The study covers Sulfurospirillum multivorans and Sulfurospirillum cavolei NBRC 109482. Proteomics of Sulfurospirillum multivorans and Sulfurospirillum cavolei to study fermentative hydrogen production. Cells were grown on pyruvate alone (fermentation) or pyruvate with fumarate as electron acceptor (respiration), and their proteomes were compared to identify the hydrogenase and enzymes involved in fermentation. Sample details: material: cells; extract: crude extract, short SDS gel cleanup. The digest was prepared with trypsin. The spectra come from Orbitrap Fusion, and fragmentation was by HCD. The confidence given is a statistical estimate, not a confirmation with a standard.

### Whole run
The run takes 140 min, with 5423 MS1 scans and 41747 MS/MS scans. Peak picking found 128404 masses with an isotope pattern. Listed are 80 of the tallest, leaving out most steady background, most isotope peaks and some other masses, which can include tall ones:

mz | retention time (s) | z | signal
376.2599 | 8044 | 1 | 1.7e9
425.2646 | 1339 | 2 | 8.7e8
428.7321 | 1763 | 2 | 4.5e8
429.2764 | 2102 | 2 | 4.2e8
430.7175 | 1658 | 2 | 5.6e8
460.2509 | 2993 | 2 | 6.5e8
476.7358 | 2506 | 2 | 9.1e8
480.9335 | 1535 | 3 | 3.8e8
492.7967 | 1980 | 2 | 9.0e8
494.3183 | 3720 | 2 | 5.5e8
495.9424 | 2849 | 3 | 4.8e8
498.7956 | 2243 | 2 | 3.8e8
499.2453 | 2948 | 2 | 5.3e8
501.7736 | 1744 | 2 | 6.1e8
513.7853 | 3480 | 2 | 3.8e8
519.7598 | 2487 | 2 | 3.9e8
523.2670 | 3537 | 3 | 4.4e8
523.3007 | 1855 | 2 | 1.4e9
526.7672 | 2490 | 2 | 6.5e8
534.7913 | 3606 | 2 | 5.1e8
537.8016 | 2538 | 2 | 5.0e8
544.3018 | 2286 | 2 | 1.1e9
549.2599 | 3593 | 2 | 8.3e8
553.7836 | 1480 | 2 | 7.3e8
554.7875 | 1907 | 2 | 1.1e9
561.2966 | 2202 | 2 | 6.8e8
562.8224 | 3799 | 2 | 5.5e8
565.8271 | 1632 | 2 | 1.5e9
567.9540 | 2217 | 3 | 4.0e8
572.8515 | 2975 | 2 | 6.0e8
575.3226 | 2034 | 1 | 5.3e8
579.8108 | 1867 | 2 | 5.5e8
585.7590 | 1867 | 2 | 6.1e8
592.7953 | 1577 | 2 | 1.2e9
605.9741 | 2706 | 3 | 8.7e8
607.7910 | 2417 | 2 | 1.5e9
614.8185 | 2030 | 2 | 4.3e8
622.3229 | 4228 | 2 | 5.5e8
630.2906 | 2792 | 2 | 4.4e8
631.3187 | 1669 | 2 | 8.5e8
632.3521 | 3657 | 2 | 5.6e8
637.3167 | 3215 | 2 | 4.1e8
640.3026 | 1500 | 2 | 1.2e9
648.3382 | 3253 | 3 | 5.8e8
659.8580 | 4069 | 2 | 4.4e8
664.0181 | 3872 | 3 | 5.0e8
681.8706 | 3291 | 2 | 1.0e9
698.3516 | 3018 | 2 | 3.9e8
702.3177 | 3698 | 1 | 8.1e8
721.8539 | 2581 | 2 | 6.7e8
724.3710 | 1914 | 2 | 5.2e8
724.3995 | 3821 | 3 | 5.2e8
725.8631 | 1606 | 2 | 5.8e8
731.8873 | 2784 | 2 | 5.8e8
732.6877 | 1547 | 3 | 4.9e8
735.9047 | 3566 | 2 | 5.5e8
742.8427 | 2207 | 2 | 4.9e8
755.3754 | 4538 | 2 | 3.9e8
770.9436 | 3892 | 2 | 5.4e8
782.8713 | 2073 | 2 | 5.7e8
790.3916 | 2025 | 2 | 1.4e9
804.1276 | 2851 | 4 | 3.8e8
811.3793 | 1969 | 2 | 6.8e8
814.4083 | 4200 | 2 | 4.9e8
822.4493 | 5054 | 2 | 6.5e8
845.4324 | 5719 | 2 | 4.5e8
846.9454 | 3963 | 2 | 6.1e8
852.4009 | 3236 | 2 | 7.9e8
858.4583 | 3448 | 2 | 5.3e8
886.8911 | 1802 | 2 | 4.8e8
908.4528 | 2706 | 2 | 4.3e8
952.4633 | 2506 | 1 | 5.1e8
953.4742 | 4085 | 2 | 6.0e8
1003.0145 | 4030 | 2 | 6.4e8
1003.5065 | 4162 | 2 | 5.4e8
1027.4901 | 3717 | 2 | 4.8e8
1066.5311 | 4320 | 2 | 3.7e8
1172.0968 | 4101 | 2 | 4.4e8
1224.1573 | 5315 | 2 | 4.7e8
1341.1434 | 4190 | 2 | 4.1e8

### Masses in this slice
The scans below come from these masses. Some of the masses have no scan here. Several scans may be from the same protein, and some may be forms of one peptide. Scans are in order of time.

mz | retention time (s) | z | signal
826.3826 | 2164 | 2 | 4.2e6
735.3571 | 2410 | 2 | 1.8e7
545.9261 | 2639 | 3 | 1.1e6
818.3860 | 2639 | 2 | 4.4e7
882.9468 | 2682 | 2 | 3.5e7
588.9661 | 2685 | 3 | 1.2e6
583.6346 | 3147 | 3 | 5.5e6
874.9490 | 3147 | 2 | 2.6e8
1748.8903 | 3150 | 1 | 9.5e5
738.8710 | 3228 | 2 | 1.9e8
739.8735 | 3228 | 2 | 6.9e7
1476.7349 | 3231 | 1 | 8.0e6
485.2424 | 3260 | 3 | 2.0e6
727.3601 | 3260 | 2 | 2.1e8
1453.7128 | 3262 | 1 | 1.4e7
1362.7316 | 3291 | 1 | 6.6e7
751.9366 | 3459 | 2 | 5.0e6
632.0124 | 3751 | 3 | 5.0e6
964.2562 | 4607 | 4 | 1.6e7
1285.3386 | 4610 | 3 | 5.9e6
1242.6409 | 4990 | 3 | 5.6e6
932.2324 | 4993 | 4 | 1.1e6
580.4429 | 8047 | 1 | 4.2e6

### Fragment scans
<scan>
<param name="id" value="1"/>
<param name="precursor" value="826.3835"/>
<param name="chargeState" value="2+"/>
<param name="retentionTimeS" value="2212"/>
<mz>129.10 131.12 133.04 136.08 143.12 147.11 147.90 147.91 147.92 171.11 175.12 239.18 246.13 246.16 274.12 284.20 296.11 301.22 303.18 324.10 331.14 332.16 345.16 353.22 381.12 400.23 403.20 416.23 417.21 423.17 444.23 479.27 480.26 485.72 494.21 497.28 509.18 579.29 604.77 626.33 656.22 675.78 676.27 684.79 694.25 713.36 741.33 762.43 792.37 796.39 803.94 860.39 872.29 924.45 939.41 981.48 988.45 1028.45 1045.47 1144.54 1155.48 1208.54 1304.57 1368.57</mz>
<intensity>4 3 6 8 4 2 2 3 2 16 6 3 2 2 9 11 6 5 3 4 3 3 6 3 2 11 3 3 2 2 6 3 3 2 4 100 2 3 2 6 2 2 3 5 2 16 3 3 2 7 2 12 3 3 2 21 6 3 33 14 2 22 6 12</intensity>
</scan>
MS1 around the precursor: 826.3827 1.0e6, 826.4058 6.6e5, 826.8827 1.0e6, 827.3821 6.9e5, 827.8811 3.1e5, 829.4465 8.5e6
Putative peptide: VALC[Carbamidomethyl]YGQM[Oxidation]SEPPGAR
Chance of being right: 99%
From: ATP synthase subunit beta (atpD, A0AA86AK08)
Fragment matches: {"133.04": "imm. C(cam)", "136.08": "imm. Y", "143.12": "a2", "171.11": "b2", "175.12": "y1", "246.13": "int(LC[Carbamidomethyl]-CO)", "246.16": "y2", "274.12": "int(LC[Carbamidomethyl])", "284.20": "b3", "296.11": "int(C[Carbamidomethyl]Y-CO)", "303.18": "y3", "324.10": "int(C[Carbamidomethyl]Y)", "345.16": "int(ALC[Carbamidomethyl])", "381.12": "int(C[Carbamidomethyl]YG)", "400.23": "y4", "416.23": "a4", "444.23": "b4", "480.26": "y5-NH3", "485.72": "y9-H2O^2+", "494.21": "int(LC[Carbamidomethyl]YG)", "497.28": "y5", "509.18": "int(C[Carbamidomethyl]YGQ)", "604.77": "y11^2+", "626.33": "y6", "675.78": "y12-H2O^2+", "676.27": "y12-NH3^2+", "684.79": "y12^2+", "713.36": "y7", "741.33": "y13^2+", "792.37": "b7", "796.39": "y8-CH4SO", "860.39": "y8", "924.45": "y9-CH4SO", "939.41": "b8", "981.48": "y10-CH4SO", "988.45": "y9", "1028.45": "y10-NH3", "1045.47": "y10", "1144.54": "y11-CH4SO", "1155.48": "b10", "1208.54": "y11", "1304.57": "y12-CH4SO", "1368.57": "y12"}

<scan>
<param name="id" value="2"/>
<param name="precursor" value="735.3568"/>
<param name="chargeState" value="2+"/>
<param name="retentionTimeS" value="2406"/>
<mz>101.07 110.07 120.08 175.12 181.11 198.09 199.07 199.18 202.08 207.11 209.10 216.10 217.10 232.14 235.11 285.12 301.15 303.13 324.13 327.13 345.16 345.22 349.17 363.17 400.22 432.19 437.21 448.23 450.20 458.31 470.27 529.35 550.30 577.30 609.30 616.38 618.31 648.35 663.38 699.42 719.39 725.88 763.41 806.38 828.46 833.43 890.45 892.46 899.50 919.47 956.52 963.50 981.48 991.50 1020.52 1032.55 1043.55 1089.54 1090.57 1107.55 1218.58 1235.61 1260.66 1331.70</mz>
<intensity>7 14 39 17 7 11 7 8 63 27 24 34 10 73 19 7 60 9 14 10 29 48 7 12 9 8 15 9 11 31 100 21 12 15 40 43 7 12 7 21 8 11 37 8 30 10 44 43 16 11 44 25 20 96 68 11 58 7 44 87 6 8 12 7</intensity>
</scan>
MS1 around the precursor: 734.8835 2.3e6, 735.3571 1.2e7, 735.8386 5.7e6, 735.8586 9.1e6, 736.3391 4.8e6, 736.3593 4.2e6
Putative peptide: FSQSGAEM[Oxidation]SALLGR
Chance of being right: 99%
From: ATP synthase subunit beta (atpD, A0AA86AK08)
Fragment matches: {"101.07": "imm. Q", "120.08": "imm. F", "175.12": "y1", "198.09": "int(SQ-H2O)", "207.11": "a2", "216.10": "int(SQ)", "217.10": "b2-H2O", "232.14": "y2", "235.11": "b2", "285.12": "int(SQS-H2O)", "303.13": "int(SQS)", "345.16": "b3-H2O", "345.22": "y3", "363.17": "b3", "432.19": "b4-H2O", "450.20": "b4", "458.31": "y4", "529.35": "y5", "609.30": "y12-H2O^2+", "616.38": "y6", "618.31": "y12^2+", "699.42": "y7-CH4SO", "763.41": "y7", "828.46": "y8-CH4SO", "892.46": "y8", "899.50": "y9-CH4SO", "956.52": "y10-CH4SO", "963.50": "y9", "1020.52": "y10", "1043.55": "y11-CH4SO", "1089.54": "y11-H2O", "1107.55": "y11", "1218.58": "y12-NH3", "1235.61": "y12"}

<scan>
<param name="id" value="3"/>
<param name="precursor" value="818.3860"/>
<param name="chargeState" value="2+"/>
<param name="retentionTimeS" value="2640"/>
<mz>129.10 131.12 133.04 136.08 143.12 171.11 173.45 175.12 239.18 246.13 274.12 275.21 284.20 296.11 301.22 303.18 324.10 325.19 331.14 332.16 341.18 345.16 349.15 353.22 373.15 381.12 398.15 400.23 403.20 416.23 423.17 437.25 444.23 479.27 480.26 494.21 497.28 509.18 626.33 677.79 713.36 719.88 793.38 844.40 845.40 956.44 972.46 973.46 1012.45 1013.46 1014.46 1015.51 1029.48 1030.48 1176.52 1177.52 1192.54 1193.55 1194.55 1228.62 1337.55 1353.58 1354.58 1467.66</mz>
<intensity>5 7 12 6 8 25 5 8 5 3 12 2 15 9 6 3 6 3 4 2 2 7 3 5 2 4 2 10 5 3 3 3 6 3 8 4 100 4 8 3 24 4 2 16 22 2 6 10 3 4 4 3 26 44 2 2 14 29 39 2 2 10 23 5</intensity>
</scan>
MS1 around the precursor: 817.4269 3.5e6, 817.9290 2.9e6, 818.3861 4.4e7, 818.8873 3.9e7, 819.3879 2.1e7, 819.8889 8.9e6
Against scan 1, the neutral mass is about 16.00 Da lighter. Recurring here: that scan's b3, b4, y1, y3, y4, y5, y6 and y7. Moved by the same mass: that scan's y8 to 844.40, y9 to 972.46, y10 to 1029.48, y11 to 1192.54.
Putative peptide: VALC[Carbamidomethyl]YGQMSEPPGAR
Chance of being right: 99%
From: ATP synthase subunit beta (atpD, A0AA86AK08)
Fragment matches: {"133.04": "imm. C(cam)", "136.08": "imm. Y", "143.12": "a2", "171.11": "b2", "175.12": "y1", "246.13": "int(LC[Carbamidomethyl]-CO)", "274.12": "int(LC[Carbamidomethyl])", "284.20": "b3", "296.11": "int(C[Carbamidomethyl]Y-CO)", "303.18": "y3", "324.10": "int(C[Carbamidomethyl]Y)", "345.16": "int(ALC[Carbamidomethyl])", "349.15": "int(YGQ)", "381.12": "int(C[Carbamidomethyl]YG)", "400.23": "y4", "416.23": "a4", "444.23": "b4", "480.26": "y5-NH3", "494.21": "int(LC[Carbamidomethyl]YG)", "497.28": "y5", "509.18": "int(C[Carbamidomethyl]YGQ)", "626.33": "y6", "713.36": "y7", "844.40": "y8", "972.46": "y9", "1012.45": "y10-NH3", "1029.48": "y10", "1192.54": "y11"}

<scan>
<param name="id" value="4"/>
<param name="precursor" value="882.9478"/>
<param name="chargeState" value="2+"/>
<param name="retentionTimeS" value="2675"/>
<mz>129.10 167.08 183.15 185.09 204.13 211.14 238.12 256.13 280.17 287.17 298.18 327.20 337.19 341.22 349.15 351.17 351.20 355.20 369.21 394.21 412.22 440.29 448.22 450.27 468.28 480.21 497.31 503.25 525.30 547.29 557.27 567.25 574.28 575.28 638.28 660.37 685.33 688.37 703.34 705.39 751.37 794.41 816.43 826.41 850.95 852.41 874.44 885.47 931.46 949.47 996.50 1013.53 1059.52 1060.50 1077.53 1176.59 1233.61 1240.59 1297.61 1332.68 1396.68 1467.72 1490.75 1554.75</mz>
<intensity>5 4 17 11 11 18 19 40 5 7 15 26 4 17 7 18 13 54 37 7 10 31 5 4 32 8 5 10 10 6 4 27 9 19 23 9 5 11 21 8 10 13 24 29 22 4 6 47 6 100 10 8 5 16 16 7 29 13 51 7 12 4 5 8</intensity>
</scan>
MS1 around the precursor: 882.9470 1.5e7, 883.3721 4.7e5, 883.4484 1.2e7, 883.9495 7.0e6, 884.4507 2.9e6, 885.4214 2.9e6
Putative peptide: IPSAVGYQPTLASEM[Oxidation]GK
Chance of being right: 99%
From: ATP synthase subunit beta (atpD, A0AA86AK08)
Fragment matches: {"129.10": "y1-H2O", "167.08": "int(PS-H2O)", "183.15": "a2", "185.09": "int(PS)", "204.13": "y2", "211.14": "b2", "238.12": "int(PSA-H2O)", "256.13": "int(PSA)", "280.17": "b3-H2O", "287.17": "y3-CH4SO", "298.18": "b3", "341.22": "a4", "349.15": "int(GYQ)", "351.17": "y3", "351.20": "b4-H2O", "355.20": "int(PSAV)", "369.21": "b4", "412.22": "int(PSAVG)", "440.29": "a5", "448.22": "int(VGYQ)", "450.27": "b5-H2O", "468.28": "b5", "480.21": "y4", "497.31": "a6", "503.25": "y5-CH4SO", "525.30": "b6", "567.25": "y5", "574.28": "y6-CH4SO", "575.28": "int(PSAVGY)", "638.28": "y6", "660.37": "a7", "688.37": "b7", "751.37": "y7", "794.41": "y16-CH4SO^2+", "816.43": "b8", "826.41": "y16^2+", "850.95": "p-CH4SO^2+", "852.41": "y8", "874.44": "p-NH3^2+", "885.47": "y9-CH4SO", "931.46": "y9-H2O", "949.47": "y9", "1013.53": "y10-CH4SO", "1059.52": "y10-H2O", "1060.50": "y10-NH3", "1077.53": "y10", "1176.59": "y11-CH4SO", "1233.61": "y12-CH4SO", "1240.59": "y11", "1297.61": "y12", "1332.68": "y13-CH4SO", "1396.68": "y13", "1467.72": "y14", "1490.75": "y15-CH4SO", "1554.75": "y15"}

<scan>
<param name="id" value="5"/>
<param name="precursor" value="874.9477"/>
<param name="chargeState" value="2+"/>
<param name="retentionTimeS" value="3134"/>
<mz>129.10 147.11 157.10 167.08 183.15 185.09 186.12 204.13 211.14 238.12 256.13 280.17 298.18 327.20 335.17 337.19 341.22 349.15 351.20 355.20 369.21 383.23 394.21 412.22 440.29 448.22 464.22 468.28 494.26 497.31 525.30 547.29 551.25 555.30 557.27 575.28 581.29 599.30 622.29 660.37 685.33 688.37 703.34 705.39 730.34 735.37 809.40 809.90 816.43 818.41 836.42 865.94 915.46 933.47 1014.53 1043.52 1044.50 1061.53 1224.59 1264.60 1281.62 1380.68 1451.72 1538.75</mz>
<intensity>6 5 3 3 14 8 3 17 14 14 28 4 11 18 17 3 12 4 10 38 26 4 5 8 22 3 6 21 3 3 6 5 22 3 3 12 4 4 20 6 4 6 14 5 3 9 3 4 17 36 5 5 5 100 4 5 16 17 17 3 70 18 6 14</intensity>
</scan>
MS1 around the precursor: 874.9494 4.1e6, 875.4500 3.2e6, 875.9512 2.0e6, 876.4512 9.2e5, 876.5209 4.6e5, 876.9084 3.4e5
Relative to scan 4, this peptide measures about 16.00 Da lighter. Recurring here: that scan's b2, b3, b4, b5, b6, b7, b8 and y2. Moved by the same mass: scan 4's y3 to 335.17, y4 to 464.22, y5 to 551.25, y6 to 622.29, y7 to 735.37.
Putative peptide: IPSAVGYQPTLASEMGK
Chance of being right: 99%
From: ATP synthase subunit beta (atpD, A0AA86AK08)
Fragment matches: {"129.10": "y1-H2O", "147.11": "y1", "157.10": "int(VG)", "167.08": "int(PS-H2O)", "183.15": "a2", "185.09": "int(PS)", "186.12": "y2-H2O", "204.13": "y2", "211.14": "b2", "238.12": "int(PSA-H2O)", "256.13": "int(PSA)", "280.17": "b3-H2O", "298.18": "b3", "335.17": "y3", "341.22": "a4", "349.15": "int(GYQ)", "351.20": "b4-H2O", "355.20": "int(PSAV)", "369.21": "b4", "383.23": "int(PTLA)", "412.22": "int(PSAVG)", "440.29": "a5", "448.22": "int(VGYQ)", "464.22": "y4", "468.28": "b5", "497.31": "a6", "525.30": "b6", "551.25": "y5", "575.28": "int(PSAVGY)", "599.30": "int(PTLASE)", "622.29": "y6", "660.37": "a7", "688.37": "b7", "735.37": "y7", "809.40": "y16-H2O^2+", "809.90": "y16-NH3^2+", "816.43": "b8", "818.41": "y16^2+", "836.42": "y8", "865.94": "p-H2O^2+", "915.46": "y9-H2O", "933.47": "y9", "1014.53": "b10", "1043.52": "y10-H2O", "1044.50": "y10-NH3", "1061.53": "y10", "1224.59": "y11", "1264.60": "y12-NH3", "1281.62": "y12", "1380.68": "y13", "1451.72": "y14", "1538.75": "y15"}

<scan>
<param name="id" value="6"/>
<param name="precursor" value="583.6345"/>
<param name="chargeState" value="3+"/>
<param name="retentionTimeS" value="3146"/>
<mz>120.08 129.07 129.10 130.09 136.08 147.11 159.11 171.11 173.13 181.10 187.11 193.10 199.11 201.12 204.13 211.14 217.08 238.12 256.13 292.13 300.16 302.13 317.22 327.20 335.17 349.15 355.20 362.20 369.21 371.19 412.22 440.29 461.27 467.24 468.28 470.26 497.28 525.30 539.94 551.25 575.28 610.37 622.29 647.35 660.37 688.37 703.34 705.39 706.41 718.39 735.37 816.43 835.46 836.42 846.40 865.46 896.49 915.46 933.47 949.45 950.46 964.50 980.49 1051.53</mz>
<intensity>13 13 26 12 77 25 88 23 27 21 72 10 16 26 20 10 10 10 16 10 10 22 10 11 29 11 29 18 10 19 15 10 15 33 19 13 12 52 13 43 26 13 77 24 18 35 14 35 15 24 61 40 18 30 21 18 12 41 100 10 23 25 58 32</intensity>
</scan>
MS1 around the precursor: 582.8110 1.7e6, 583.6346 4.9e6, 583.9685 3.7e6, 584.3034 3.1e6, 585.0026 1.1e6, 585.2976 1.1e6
The same neutral mass as scan 5, in a different charge state and at about the same time. Shared peaks include scan 5's y1, y2, y3, y5, y6, y7, y8 and y9.
Putative peptide: IPSAVGYQPTLASEMGK
Chance of being right: 99%
From: ATP synthase subunit beta (atpD, A0AA86AK08)
Fragment matches: {"129.10": "y1-H2O", "130.09": "y1-NH3", "136.08": "imm. Y", "147.11": "y1", "171.11": "int(AV)", "181.10": "int(PT-H2O)", "187.11": "y2-NH3", "199.11": "int(PT)", "204.13": "y2", "211.14": "b2", "217.08": "int(SE)", "238.12": "int(PSA-H2O)", "256.13": "int(PSA)", "292.13": "int(YQ)", "335.17": "y3", "349.15": "int(GYQ)", "355.20": "int(PSAV)", "369.21": "b4", "412.22": "int(PSAVG)", "440.29": "a5", "467.24": "y9^2+", "468.28": "b5", "470.26": "int(PTLAS)", "525.30": "b6", "551.25": "y5", "575.28": "int(PSAVGY)", "622.29": "y6", "660.37": "a7", "688.37": "b7", "735.37": "y7", "816.43": "b8", "836.42": "y8", "915.46": "y9-H2O", "933.47": "y9"}

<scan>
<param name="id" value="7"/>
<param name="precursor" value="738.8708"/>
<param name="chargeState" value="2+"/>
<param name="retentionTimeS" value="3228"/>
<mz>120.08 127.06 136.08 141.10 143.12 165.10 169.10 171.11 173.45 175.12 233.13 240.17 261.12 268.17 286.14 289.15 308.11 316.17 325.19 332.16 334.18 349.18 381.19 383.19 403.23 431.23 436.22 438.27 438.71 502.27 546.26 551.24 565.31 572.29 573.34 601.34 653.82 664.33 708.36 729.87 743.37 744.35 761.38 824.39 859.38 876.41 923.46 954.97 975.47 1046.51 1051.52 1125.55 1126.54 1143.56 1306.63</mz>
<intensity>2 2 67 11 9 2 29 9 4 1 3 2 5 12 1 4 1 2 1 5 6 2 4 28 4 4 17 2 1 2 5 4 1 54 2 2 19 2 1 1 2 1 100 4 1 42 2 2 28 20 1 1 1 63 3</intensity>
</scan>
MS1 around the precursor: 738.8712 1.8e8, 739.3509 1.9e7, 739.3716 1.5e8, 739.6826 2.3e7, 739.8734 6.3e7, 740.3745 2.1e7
Putative peptide: GIYPAVDPLDSSSR
Chance of being right: 99%
From: ATP synthase subunit beta (atpD, A0AA86AK08)
Fragment matches: {"136.08": "imm. Y", "141.10": "int(PA-CO)", "143.12": "a2", "169.10": "int(PA)", "171.11": "b2", "175.12": "y1", "233.13": "int(YP-CO)", "261.12": "int(YP)", "268.17": "int(PAV)", "286.14": "int(AVD)", "316.17": "b3-H2O", "332.16": "y3-NH3", "334.18": "b3", "349.18": "y3", "381.19": "y7^2+", "383.19": "int(PAVD)", "403.23": "a4", "431.23": "b4", "436.22": "y4", "438.71": "y8^2+", "502.27": "b5", "551.24": "y5", "572.29": "y11^2+", "573.34": "a6", "601.34": "b6", "653.82": "y12^2+", "664.33": "y6", "729.87": "p-H2O^2+", "743.37": "y7-H2O", "744.35": "y7-NH3", "761.38": "y7", "859.38": "y8-NH3", "876.41": "y8", "975.47": "y9", "1046.51": "y10", "1125.55": "y11-H2O", "1126.54": "y11-NH3", "1143.56": "y11", "1306.63": "y12"}
Probable co-eluting peptide: FC[Carbamidomethyl]TTEGIENLQVGSDFRDK (3+), giving b2 308.11, y4 565.31, y7 824.39, y8 923.46, y9 1051.52

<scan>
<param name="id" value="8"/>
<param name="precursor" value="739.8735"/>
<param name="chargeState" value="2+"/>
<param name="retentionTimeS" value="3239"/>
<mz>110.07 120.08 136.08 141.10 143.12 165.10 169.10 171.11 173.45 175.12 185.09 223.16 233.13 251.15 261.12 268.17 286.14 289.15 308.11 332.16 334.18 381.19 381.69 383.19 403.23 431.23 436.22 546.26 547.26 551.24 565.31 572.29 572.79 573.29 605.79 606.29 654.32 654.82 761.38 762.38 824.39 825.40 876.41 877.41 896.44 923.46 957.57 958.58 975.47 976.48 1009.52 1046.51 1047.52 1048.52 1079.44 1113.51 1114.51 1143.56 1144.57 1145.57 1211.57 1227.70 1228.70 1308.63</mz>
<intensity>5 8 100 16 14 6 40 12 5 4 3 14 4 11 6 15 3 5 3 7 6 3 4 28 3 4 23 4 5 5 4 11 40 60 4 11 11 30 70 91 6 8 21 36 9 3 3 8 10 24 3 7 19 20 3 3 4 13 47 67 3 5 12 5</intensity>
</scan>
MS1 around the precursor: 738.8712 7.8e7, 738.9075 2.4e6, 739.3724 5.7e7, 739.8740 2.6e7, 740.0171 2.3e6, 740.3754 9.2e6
Putative peptide: GIYPAVDPLDSSSR isolated at M+2
Chance of being right: 99%
From: ATP synthase subunit beta (atpD, A0AA86AK08)
Fragment matches: {"136.08": "imm. Y", "143.12": "a2", "171.11": "b2", "175.12": "y1", "268.17": "int(PAV)", "286.14": "int(AVD)", "332.16": "y3-NH3", "334.18": "b3", "381.19": "y7^2+", "381.69": "y7^2+ isotope", "383.19": "int(PAVD)", "403.23": "a4", "431.23": "b4", "436.22": "y4", "551.24": "y5", "572.29": "y11^2+", "572.79": "y11^2+ isotope", "573.29": "y11^2+ 2nd isotope", "761.38": "y7", "762.38": "y7 isotope", "876.41": "y8", "877.41": "y8 isotope", "975.47": "y9", "976.48": "y9 isotope", "1046.51": "y10", "1047.52": "y10 isotope", "1048.52": "y10 2nd isotope", "1143.56": "y11", "1144.57": "y11 isotope", "1145.57": "y11 2nd isotope"}

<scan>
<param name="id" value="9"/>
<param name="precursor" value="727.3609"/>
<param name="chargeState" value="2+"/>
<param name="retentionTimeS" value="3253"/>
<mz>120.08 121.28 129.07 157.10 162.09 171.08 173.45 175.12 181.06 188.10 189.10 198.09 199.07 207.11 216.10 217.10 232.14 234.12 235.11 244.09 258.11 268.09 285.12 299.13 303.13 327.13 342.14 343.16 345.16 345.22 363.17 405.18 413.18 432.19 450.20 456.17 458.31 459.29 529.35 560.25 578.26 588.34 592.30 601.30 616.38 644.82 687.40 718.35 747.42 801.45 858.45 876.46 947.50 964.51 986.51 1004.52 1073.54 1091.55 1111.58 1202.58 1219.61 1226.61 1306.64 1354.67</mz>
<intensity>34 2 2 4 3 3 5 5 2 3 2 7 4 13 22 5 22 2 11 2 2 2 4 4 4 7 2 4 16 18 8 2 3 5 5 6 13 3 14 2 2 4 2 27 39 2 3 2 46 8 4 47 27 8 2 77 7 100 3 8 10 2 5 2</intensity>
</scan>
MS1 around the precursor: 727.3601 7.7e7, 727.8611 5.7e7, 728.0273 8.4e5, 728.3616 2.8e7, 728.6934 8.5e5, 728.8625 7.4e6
Against scan 2, the neutral mass is about 15.99 Da lighter. The peaks in common include scan 2's b3, b4, y1, y2, y3, y4, y5 and y6. Shifted by that mass: that scan's y7 to 747.42, y8 to 876.46, y9 to 947.50, y10 to 1004.52, y11 to 1091.55.
Putative peptide: FSQSGAEMSALLGR
Chance of being right: 99%
From: ATP synthase subunit beta (atpD, A0AA86AK08)
Fragment matches: {"120.08": "imm. F", "129.07": "int(GA)", "175.12": "y1", "188.10": "int(SQ-CO)", "198.09": "int(SQ-H2O)", "207.11": "a2", "216.10": "int(SQ)", "217.10": "b2-H2O", "232.14": "y2", "235.11": "b2", "258.11": "int(GAE)", "285.12": "int(SQS-H2O)", "303.13": "int(SQS)", "345.16": "b3-H2O", "345.22": "y3", "363.17": "b3", "432.19": "b4-H2O", "450.20": "b4", "458.31": "y4", "529.35": "y5", "560.25": "b6-H2O", "578.26": "b6", "601.30": "y12-H2O^2+", "616.38": "y6", "644.82": "y13-H2O^2+", "718.35": "p-H2O^2+", "747.42": "y7", "858.45": "y8-H2O", "876.46": "y8", "947.50": "y9", "986.51": "y10-H2O", "1004.52": "y10", "1073.54": "y11-H2O", "1091.55": "y11", "1202.58": "y12-NH3", "1219.61": "y12", "1306.64": "y13"}
Probable co-eluting peptide: VGADFYNVEAQIK (2+), giving b2 157.10, b4 343.16, y4 459.29, y5 588.34, y6 687.40, y7 801.45, y8 964.51, y9 1111.58, y10 1226.61, y12 1354.67

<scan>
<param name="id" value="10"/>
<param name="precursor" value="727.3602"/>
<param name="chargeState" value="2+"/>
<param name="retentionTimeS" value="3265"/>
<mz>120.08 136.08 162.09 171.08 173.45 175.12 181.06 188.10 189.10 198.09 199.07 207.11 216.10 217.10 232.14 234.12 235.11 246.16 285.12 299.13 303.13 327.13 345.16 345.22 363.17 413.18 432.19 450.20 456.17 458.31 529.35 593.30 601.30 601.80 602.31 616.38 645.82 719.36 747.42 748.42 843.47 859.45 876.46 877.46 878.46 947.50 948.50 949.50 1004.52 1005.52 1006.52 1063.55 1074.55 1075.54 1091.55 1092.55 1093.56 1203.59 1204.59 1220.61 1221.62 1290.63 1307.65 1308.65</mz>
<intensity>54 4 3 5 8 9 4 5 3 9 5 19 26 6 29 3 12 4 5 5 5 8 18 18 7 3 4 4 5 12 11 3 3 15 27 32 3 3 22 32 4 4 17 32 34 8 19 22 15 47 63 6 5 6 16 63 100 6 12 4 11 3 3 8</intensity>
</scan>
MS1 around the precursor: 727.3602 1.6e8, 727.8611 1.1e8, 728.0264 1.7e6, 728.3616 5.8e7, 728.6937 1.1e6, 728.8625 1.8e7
The same precursor as scan 9 and at about the same time. Shared peaks include that scan's y4, y5, y6, y7, y8, y9, y10 and y11.
Putative peptide: FSQSGAEMSALLGR
Chance of being right: 99%
From: ATP synthase subunit beta (atpD, A0AA86AK08)
Fragment matches: {"120.08": "imm. F", "175.12": "y1", "198.09": "int(SGA-H2O)", "207.11": "a2", "216.10": "int(SGA)", "217.10": "b2-H2O", "232.14": "y2", "235.11": "b2", "285.12": "int(SQS-H2O)", "303.13": "int(SQS)", "345.16": "b3-H2O", "345.22": "y3", "363.17": "b3", "432.19": "b4-H2O", "450.20": "b4", "458.31": "y4", "529.35": "y5", "601.30": "y12-H2O^2+", "616.38": "y6", "747.42": "y7", "876.46": "y8", "947.50": "y9", "1004.52": "y10", "1091.55": "y11"}

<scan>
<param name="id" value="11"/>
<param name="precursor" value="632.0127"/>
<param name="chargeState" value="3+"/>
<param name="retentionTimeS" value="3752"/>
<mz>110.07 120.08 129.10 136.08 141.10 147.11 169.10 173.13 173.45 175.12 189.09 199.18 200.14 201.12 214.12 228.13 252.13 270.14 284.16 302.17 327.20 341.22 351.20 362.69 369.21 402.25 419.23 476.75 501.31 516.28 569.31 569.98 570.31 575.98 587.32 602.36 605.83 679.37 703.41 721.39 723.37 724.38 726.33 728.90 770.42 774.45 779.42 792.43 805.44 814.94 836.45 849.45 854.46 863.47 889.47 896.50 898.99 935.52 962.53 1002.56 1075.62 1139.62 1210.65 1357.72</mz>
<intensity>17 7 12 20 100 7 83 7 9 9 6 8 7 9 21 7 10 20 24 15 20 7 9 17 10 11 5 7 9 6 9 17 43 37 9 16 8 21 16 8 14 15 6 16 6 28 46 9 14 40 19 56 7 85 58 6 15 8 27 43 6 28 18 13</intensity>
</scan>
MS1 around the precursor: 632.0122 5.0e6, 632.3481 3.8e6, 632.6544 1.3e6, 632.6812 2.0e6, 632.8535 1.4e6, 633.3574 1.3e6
Putative peptide: PAPATVFAHLDATTVLNR
Chance of being right: 99%
From: ATP synthase subunit beta (atpD, A0AA86AK08)
Fragment matches: {"110.07": "imm. H", "120.08": "imm. F", "141.10": "a2", "169.10": "b2", "173.13": "int(TV-CO)", "175.12": "y1", "200.14": "int(LN-CO)", "201.12": "int(TV)", "228.13": "int(LN)", "252.13": "int(PAT-H2O)", "270.14": "int(PAT)", "284.16": "int(TTV-H2O)", "302.17": "int(TTV)", "327.20": "int(VLN)", "369.21": "int(PATV)", "402.25": "y3", "419.23": "int(ATVF)", "501.31": "y4", "516.28": "int(PATVF)", "570.31": "y10^2+", "575.98": "y16^3+", "587.32": "int(PATVFA)", "602.36": "y5", "605.83": "y11^2+", "679.37": "y12^2+", "703.41": "y6", "728.90": "y13^2+", "770.42": "y14-H2O^2+", "774.45": "y7", "779.42": "y14^2+", "814.94": "y15^2+", "854.46": "y16-H2O^2+", "863.47": "y16^2+", "889.47": "y8", "898.99": "y17^2+", "1002.56": "y9", "1139.62": "y10", "1210.65": "y11", "1357.72": "y12"}

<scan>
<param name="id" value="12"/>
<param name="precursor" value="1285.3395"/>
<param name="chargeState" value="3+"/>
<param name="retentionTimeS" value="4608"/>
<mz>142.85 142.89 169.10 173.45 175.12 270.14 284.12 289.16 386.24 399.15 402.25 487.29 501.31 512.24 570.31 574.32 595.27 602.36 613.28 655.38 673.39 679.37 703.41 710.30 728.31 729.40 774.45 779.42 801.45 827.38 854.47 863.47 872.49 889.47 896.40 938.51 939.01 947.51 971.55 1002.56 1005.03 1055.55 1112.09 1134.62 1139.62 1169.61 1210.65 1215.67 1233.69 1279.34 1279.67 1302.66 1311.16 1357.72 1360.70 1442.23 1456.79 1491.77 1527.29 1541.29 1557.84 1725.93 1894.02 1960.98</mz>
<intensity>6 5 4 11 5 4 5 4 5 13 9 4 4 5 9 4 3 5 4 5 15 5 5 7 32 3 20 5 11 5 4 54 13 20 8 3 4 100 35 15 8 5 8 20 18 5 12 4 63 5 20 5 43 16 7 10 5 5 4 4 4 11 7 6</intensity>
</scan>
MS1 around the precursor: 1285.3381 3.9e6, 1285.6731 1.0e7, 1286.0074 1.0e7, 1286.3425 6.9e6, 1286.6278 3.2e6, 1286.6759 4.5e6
Compared with scan 11, this peptide measures about 1959.98 Da heavier. The peaks in common include scan 11's y9, y10, y10^2+, y11, y12, y12^2+, y14^2+ and y16^2+.
Putative peptide: KGSITSVQAVYVPADDLTDPAPATVFAHLDATTVLNR
Chance of being right: 99%
From: ATP synthase subunit beta (atpD, A0AA86AK08)
Fragment matches: {"169.10": "b2-NH3", "175.12": "y1", "270.14": "int(PAT)", "284.12": "int(PAD)", "289.16": "y2", "386.24": "b4", "399.15": "int(PADD)", "402.25": "y3", "487.29": "b5", "501.31": "y4", "512.24": "int(PADDL)", "570.31": "y10^2+", "574.32": "b6", "602.36": "y5", "613.28": "int(PADDLT)", "655.38": "b7-H2O", "673.39": "b7", "679.37": "y12^2+", "703.41": "y6", "774.45": "y7", "779.42": "y14^2+", "801.45": "b8", "854.47": "b9-H2O", "863.47": "y16^2+", "872.49": "b9", "889.47": "y8", "938.51": "y18-H2O^2+", "939.01": "y18-NH3^2+", "947.51": "y18^2+", "971.55": "b10", "1002.56": "y9", "1005.03": "y19^2+", "1055.55": "y20^2+", "1112.09": "y21^2+", "1134.62": "b11", "1139.62": "y10", "1169.61": "y22^2+", "1210.65": "y11", "1215.67": "b12-H2O", "1233.69": "b12", "1279.34": "p-H2O^3+", "1279.67": "p-NH3^3+", "1302.66": "y25-NH3^2+", "1311.16": "y25^2+", "1357.72": "y12", "1360.70": "y26^2+", "1442.23": "y27^2+", "1456.79": "y13", "1491.77": "y28^2+", "1527.29": "y29^2+", "1557.84": "y14", "1725.93": "y16", "1894.02": "y18", "1960.98": "b19"}

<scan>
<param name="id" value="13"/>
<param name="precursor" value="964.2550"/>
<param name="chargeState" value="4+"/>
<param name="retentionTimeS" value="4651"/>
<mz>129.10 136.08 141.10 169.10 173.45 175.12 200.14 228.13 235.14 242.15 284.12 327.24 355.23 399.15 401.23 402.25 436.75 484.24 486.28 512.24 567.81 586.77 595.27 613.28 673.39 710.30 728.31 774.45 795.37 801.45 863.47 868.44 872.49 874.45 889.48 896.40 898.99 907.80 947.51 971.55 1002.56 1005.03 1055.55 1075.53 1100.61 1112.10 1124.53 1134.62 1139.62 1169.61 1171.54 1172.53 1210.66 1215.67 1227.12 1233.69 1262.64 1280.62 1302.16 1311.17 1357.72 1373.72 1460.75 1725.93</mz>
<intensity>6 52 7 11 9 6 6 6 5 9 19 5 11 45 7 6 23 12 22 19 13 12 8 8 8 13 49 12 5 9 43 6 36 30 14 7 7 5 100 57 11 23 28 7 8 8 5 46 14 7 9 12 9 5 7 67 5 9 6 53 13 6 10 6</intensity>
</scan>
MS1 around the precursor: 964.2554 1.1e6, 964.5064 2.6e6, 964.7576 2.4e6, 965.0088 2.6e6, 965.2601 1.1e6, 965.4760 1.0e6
Same neutral mass as scan 12, in a different charge state. Recurring here: that scan's y16, y16^2+, y18^2+, y19^2+, y20^2+, y21^2+, y22^2+ and y25^2+.
Putative peptide: KGSITSVQAVYVPADDLTDPAPATVFAHLDATTVLNR
Chance of being right: 99%
From: ATP synthase subunit beta (atpD, A0AA86AK08)
Fragment matches: {"136.08": "imm. Y", "169.10": "b2-NH3", "175.12": "y1", "200.14": "int(VQ-CO)", "228.13": "int(VQ)", "235.14": "b5-H2O^2+", "284.12": "int(PAD)", "399.15": "int(PADD)", "401.23": "b8^2+", "402.25": "y3", "436.75": "b9^2+", "486.28": "b10^2+", "512.24": "int(PADDL)", "567.81": "b11^2+", "613.28": "int(PADDLT)", "673.39": "b7", "774.45": "y7", "801.45": "b8", "863.47": "y16^2+", "872.49": "b9", "874.45": "y25^3+", "889.48": "y8", "898.99": "y17^2+", "947.51": "y18^2+", "971.55": "b10", "1002.56": "y9", "1005.03": "y19^2+", "1055.55": "y20^2+", "1112.10": "y21^2+", "1134.62": "b11", "1139.62": "y10", "1169.61": "y22^2+", "1210.66": "y11", "1215.67": "b12-H2O", "1227.12": "y23^2+", "1233.69": "b12", "1262.64": "y24^2+", "1302.16": "y25-H2O^2+", "1311.17": "y25^2+", "1357.72": "y12", "1725.93": "y16"}

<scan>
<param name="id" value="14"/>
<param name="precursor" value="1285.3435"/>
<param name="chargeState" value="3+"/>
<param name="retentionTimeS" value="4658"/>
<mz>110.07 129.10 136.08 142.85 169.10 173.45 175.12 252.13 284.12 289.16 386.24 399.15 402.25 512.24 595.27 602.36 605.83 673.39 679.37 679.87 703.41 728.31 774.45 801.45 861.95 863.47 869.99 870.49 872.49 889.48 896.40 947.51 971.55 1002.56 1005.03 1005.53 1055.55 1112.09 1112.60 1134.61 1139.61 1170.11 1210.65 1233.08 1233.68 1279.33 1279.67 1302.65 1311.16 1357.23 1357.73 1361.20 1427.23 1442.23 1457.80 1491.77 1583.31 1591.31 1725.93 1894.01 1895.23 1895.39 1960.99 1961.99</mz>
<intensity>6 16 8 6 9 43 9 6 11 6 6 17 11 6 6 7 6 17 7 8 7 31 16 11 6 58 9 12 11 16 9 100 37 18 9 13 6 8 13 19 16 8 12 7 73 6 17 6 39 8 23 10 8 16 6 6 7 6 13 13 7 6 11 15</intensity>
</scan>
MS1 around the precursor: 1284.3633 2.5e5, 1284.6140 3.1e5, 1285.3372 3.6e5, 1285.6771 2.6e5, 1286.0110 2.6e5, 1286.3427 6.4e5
The same precursor as scan 12. Shared peaks include that scan's y18, y18^2+, y19^2+, y20^2+, y21^2+, y25^2+, y27^2+ and y28^2+.
Putative peptide: KGSITSVQAVYVPADDLTDPAPATVFAHLDATTVLNR
Chance of being right: 99%
From: ATP synthase subunit beta (atpD, A0AA86AK08)
Fragment matches: {"110.07": "imm. H", "136.08": "imm. Y", "169.10": "b2-NH3", "175.12": "y1", "284.12": "int(PAD)", "289.16": "y2", "386.24": "b4", "399.15": "int(PADD)", "402.25": "y3", "512.24": "int(PADDL)", "602.36": "y5", "605.83": "y11^2+", "673.39": "b7", "679.37": "y12^2+", "679.87": "y12^2+ isotope", "703.41": "y6", "774.45": "y7", "801.45": "b8", "863.47": "y16^2+", "872.49": "b9", "889.48": "y8", "947.51": "y18^2+", "971.55": "b10", "1002.56": "y9", "1005.03": "y19^2+", "1005.53": "y19^2+ isotope", "1055.55": "y20^2+", "1112.09": "y21^2+", "1112.60": "y21^2+ isotope", "1134.61": "b11", "1139.61": "y10", "1210.65": "y11", "1233.68": "b12", "1279.33": "p-H2O^3+", "1279.67": "p-H2O^3+ isotope", "1302.65": "y25-NH3^2+", "1311.16": "y25^2+", "1357.73": "y12", "1442.23": "y27^2+", "1491.77": "y28^2+", "1591.31": "y30^2+", "1725.93": "y16", "1894.01": "y18", "1960.99": "b19", "1961.99": "b19 isotope"}

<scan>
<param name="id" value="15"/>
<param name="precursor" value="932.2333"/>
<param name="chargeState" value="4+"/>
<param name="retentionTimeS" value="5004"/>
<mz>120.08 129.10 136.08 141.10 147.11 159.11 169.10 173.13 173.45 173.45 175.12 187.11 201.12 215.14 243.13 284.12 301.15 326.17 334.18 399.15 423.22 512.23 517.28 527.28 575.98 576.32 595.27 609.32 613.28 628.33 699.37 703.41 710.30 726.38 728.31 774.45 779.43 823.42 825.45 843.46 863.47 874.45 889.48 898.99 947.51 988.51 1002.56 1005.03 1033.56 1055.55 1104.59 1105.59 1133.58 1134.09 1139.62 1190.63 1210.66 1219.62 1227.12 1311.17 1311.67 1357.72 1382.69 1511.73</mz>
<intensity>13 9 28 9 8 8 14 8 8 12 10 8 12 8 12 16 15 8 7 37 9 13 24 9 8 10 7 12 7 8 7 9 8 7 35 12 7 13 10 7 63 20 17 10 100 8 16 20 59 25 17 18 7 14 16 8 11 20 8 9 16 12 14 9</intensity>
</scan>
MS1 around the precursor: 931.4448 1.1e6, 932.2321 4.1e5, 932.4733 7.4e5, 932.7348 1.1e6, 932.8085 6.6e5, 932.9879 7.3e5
Against scan 13, this peptide measures about 128.09 Da lighter. Recurring here: scan 13's y16^2+, y17^2+, y18^2+, y19^2+, y20^2+, y23^2+, y25^2+ and y25^3+. Shifted by that mass: that scan's b10 to 843.46 (b9 here), b12 to 1105.59 (b11 here).
Putative peptide: GSITSVQAVYVPADDLTDPAPATVFAHLDATTVLNR
Chance of being right: 90%
From: ATP synthase subunit beta (atpD, A0AA86AK08)
Fragment matches: {"120.08": "imm. F", "136.08": "imm. Y", "141.10": "int(PA-CO)", "159.11": "int(SV-CO)", "169.10": "int(PA)", "173.13": "int(SI-CO)", "175.12": "y1", "187.11": "int(SV)", "201.12": "int(SI)", "215.14": "int(IT)", "284.12": "int(PAD)", "334.18": "int(AVY)", "399.15": "int(PADD)", "512.23": "int(PADDL)", "527.28": "b6-H2O", "575.98": "y16^3+", "576.32": "y16^3+ isotope", "613.28": "int(PADDLT)", "703.41": "y6", "726.38": "b8-H2O", "774.45": "y7", "779.43": "y14^2+", "825.45": "b9-H2O", "843.46": "b9", "863.47": "y16^2+", "874.45": "y25^3+", "889.48": "y8", "898.99": "y17^2+", "947.51": "y18^2+", "988.51": "b10-H2O", "1002.56": "y9", "1005.03": "y19^2+", "1055.55": "y20^2+", "1105.59": "b11", "1139.62": "y10", "1210.66": "y11", "1227.12": "y23^2+", "1311.17": "y25^2+", "1311.67": "y25^2+ isotope", "1357.72": "y12"}

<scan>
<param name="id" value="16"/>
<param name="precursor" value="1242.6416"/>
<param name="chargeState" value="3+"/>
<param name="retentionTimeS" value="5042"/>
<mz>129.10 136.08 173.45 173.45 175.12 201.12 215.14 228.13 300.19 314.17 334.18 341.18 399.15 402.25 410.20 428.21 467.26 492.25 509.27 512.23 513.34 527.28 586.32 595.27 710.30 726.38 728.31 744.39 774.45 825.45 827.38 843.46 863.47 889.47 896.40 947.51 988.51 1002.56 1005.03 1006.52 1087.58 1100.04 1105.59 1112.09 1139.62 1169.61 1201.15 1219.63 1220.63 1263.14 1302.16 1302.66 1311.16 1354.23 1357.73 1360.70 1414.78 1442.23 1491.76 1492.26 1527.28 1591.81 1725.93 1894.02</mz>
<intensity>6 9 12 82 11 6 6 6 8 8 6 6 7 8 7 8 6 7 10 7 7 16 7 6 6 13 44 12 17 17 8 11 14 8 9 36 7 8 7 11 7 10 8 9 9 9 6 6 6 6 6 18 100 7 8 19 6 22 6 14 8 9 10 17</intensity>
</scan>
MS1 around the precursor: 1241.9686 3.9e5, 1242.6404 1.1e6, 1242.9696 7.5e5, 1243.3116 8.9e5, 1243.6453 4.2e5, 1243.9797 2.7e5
The same neutral mass as scan 15, at another charge. Recurring here: scan 15's y8, y9, y10, y12, y16^2+, y18^2+, y19^2+ and y25^2+.
Putative peptide: GSITSVQAVYVPADDLTDPAPATVFAHLDATTVLNR
Chance of being right: 90%
From: ATP synthase subunit beta (atpD, A0AA86AK08)
Fragment matches: {"136.08": "imm. Y", "175.12": "y1", "201.12": "int(SI)", "215.14": "int(IT)", "228.13": "int(VQ)", "334.18": "int(AVY)", "341.18": "b4-H2O", "399.15": "int(PADD)", "402.25": "y3", "428.21": "b5-H2O", "512.23": "int(PADDL)", "527.28": "b6-H2O", "726.38": "b8-H2O", "744.39": "b8", "774.45": "y7", "825.45": "b9-H2O", "843.46": "b9", "863.47": "y16^2+", "889.47": "y8", "947.51": "y18^2+", "988.51": "b10-H2O", "1002.56": "y9", "1005.03": "y19^2+", "1006.52": "b10", "1087.58": "b11-H2O", "1105.59": "b11", "1112.09": "y21^2+", "1139.62": "y10", "1169.61": "y22^2+", "1302.16": "y25-H2O^2+", "1302.66": "y25-NH3^2+", "1311.16": "y25^2+", "1357.73": "y12", "1360.70": "y26^2+", "1442.23": "y27^2+", "1491.76": "y28^2+", "1492.26": "y28^2+ isotope", "1527.28": "y29^2+", "1725.93": "y16", "1894.02": "y18"}

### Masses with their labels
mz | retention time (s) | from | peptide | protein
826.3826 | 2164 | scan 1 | VALC[Carbamidomethyl]YGQM[Oxidation]SEPPGAR | atpD
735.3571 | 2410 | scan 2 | FSQSGAEM[Oxidation]SALLGR | atpD
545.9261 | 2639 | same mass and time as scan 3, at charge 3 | VALC[Carbamidomethyl]YGQMSEPPGAR | atpD
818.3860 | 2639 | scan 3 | VALC[Carbamidomethyl]YGQMSEPPGAR | atpD
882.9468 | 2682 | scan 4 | IPSAVGYQPTLASEM[Oxidation]GK | atpD
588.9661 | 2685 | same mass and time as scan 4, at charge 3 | IPSAVGYQPTLASEM[Oxidation]GK | atpD
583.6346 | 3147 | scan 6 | IPSAVGYQPTLASEMGK | atpD
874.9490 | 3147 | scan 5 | IPSAVGYQPTLASEMGK | atpD
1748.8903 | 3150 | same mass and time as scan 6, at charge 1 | IPSAVGYQPTLASEMGK | atpD
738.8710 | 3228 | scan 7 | GIYPAVDPLDSSSR | atpD
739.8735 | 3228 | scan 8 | GIYPAVDPLDSSSR isolated at M+2 | atpD
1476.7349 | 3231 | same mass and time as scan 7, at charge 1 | GIYPAVDPLDSSSR | atpD
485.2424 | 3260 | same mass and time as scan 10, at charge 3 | FSQSGAEMSALLGR | atpD
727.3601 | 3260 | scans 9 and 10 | FSQSGAEMSALLGR | atpD
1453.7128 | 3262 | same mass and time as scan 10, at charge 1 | FSQSGAEMSALLGR | atpD
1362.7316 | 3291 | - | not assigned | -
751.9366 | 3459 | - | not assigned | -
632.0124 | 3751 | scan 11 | PAPATVFAHLDATTVLNR | atpD
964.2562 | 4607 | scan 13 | KGSITSVQAVYVPADDLTDPAPATVFAHLDATTVLNR | atpD
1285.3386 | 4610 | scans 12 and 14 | KGSITSVQAVYVPADDLTDPAPATVFAHLDATTVLNR | atpD
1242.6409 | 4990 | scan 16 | GSITSVQAVYVPADDLTDPAPATVFAHLDATTVLNR | atpD
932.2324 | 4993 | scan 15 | GSITSVQAVYVPADDLTDPAPATVFAHLDATTVLNR | atpD
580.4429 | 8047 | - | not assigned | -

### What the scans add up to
- Scans 1, 2, 3, 4, 5, 6, 7, 8, 9, 10, 11, 12, 13, 14, 15 and 16: 7 peptides of ATP synthase subunit beta (atpD, A0AA86AK08). These scans cover residues 205-219, 251-281, 291-327 and 333-346 of its 465 residues.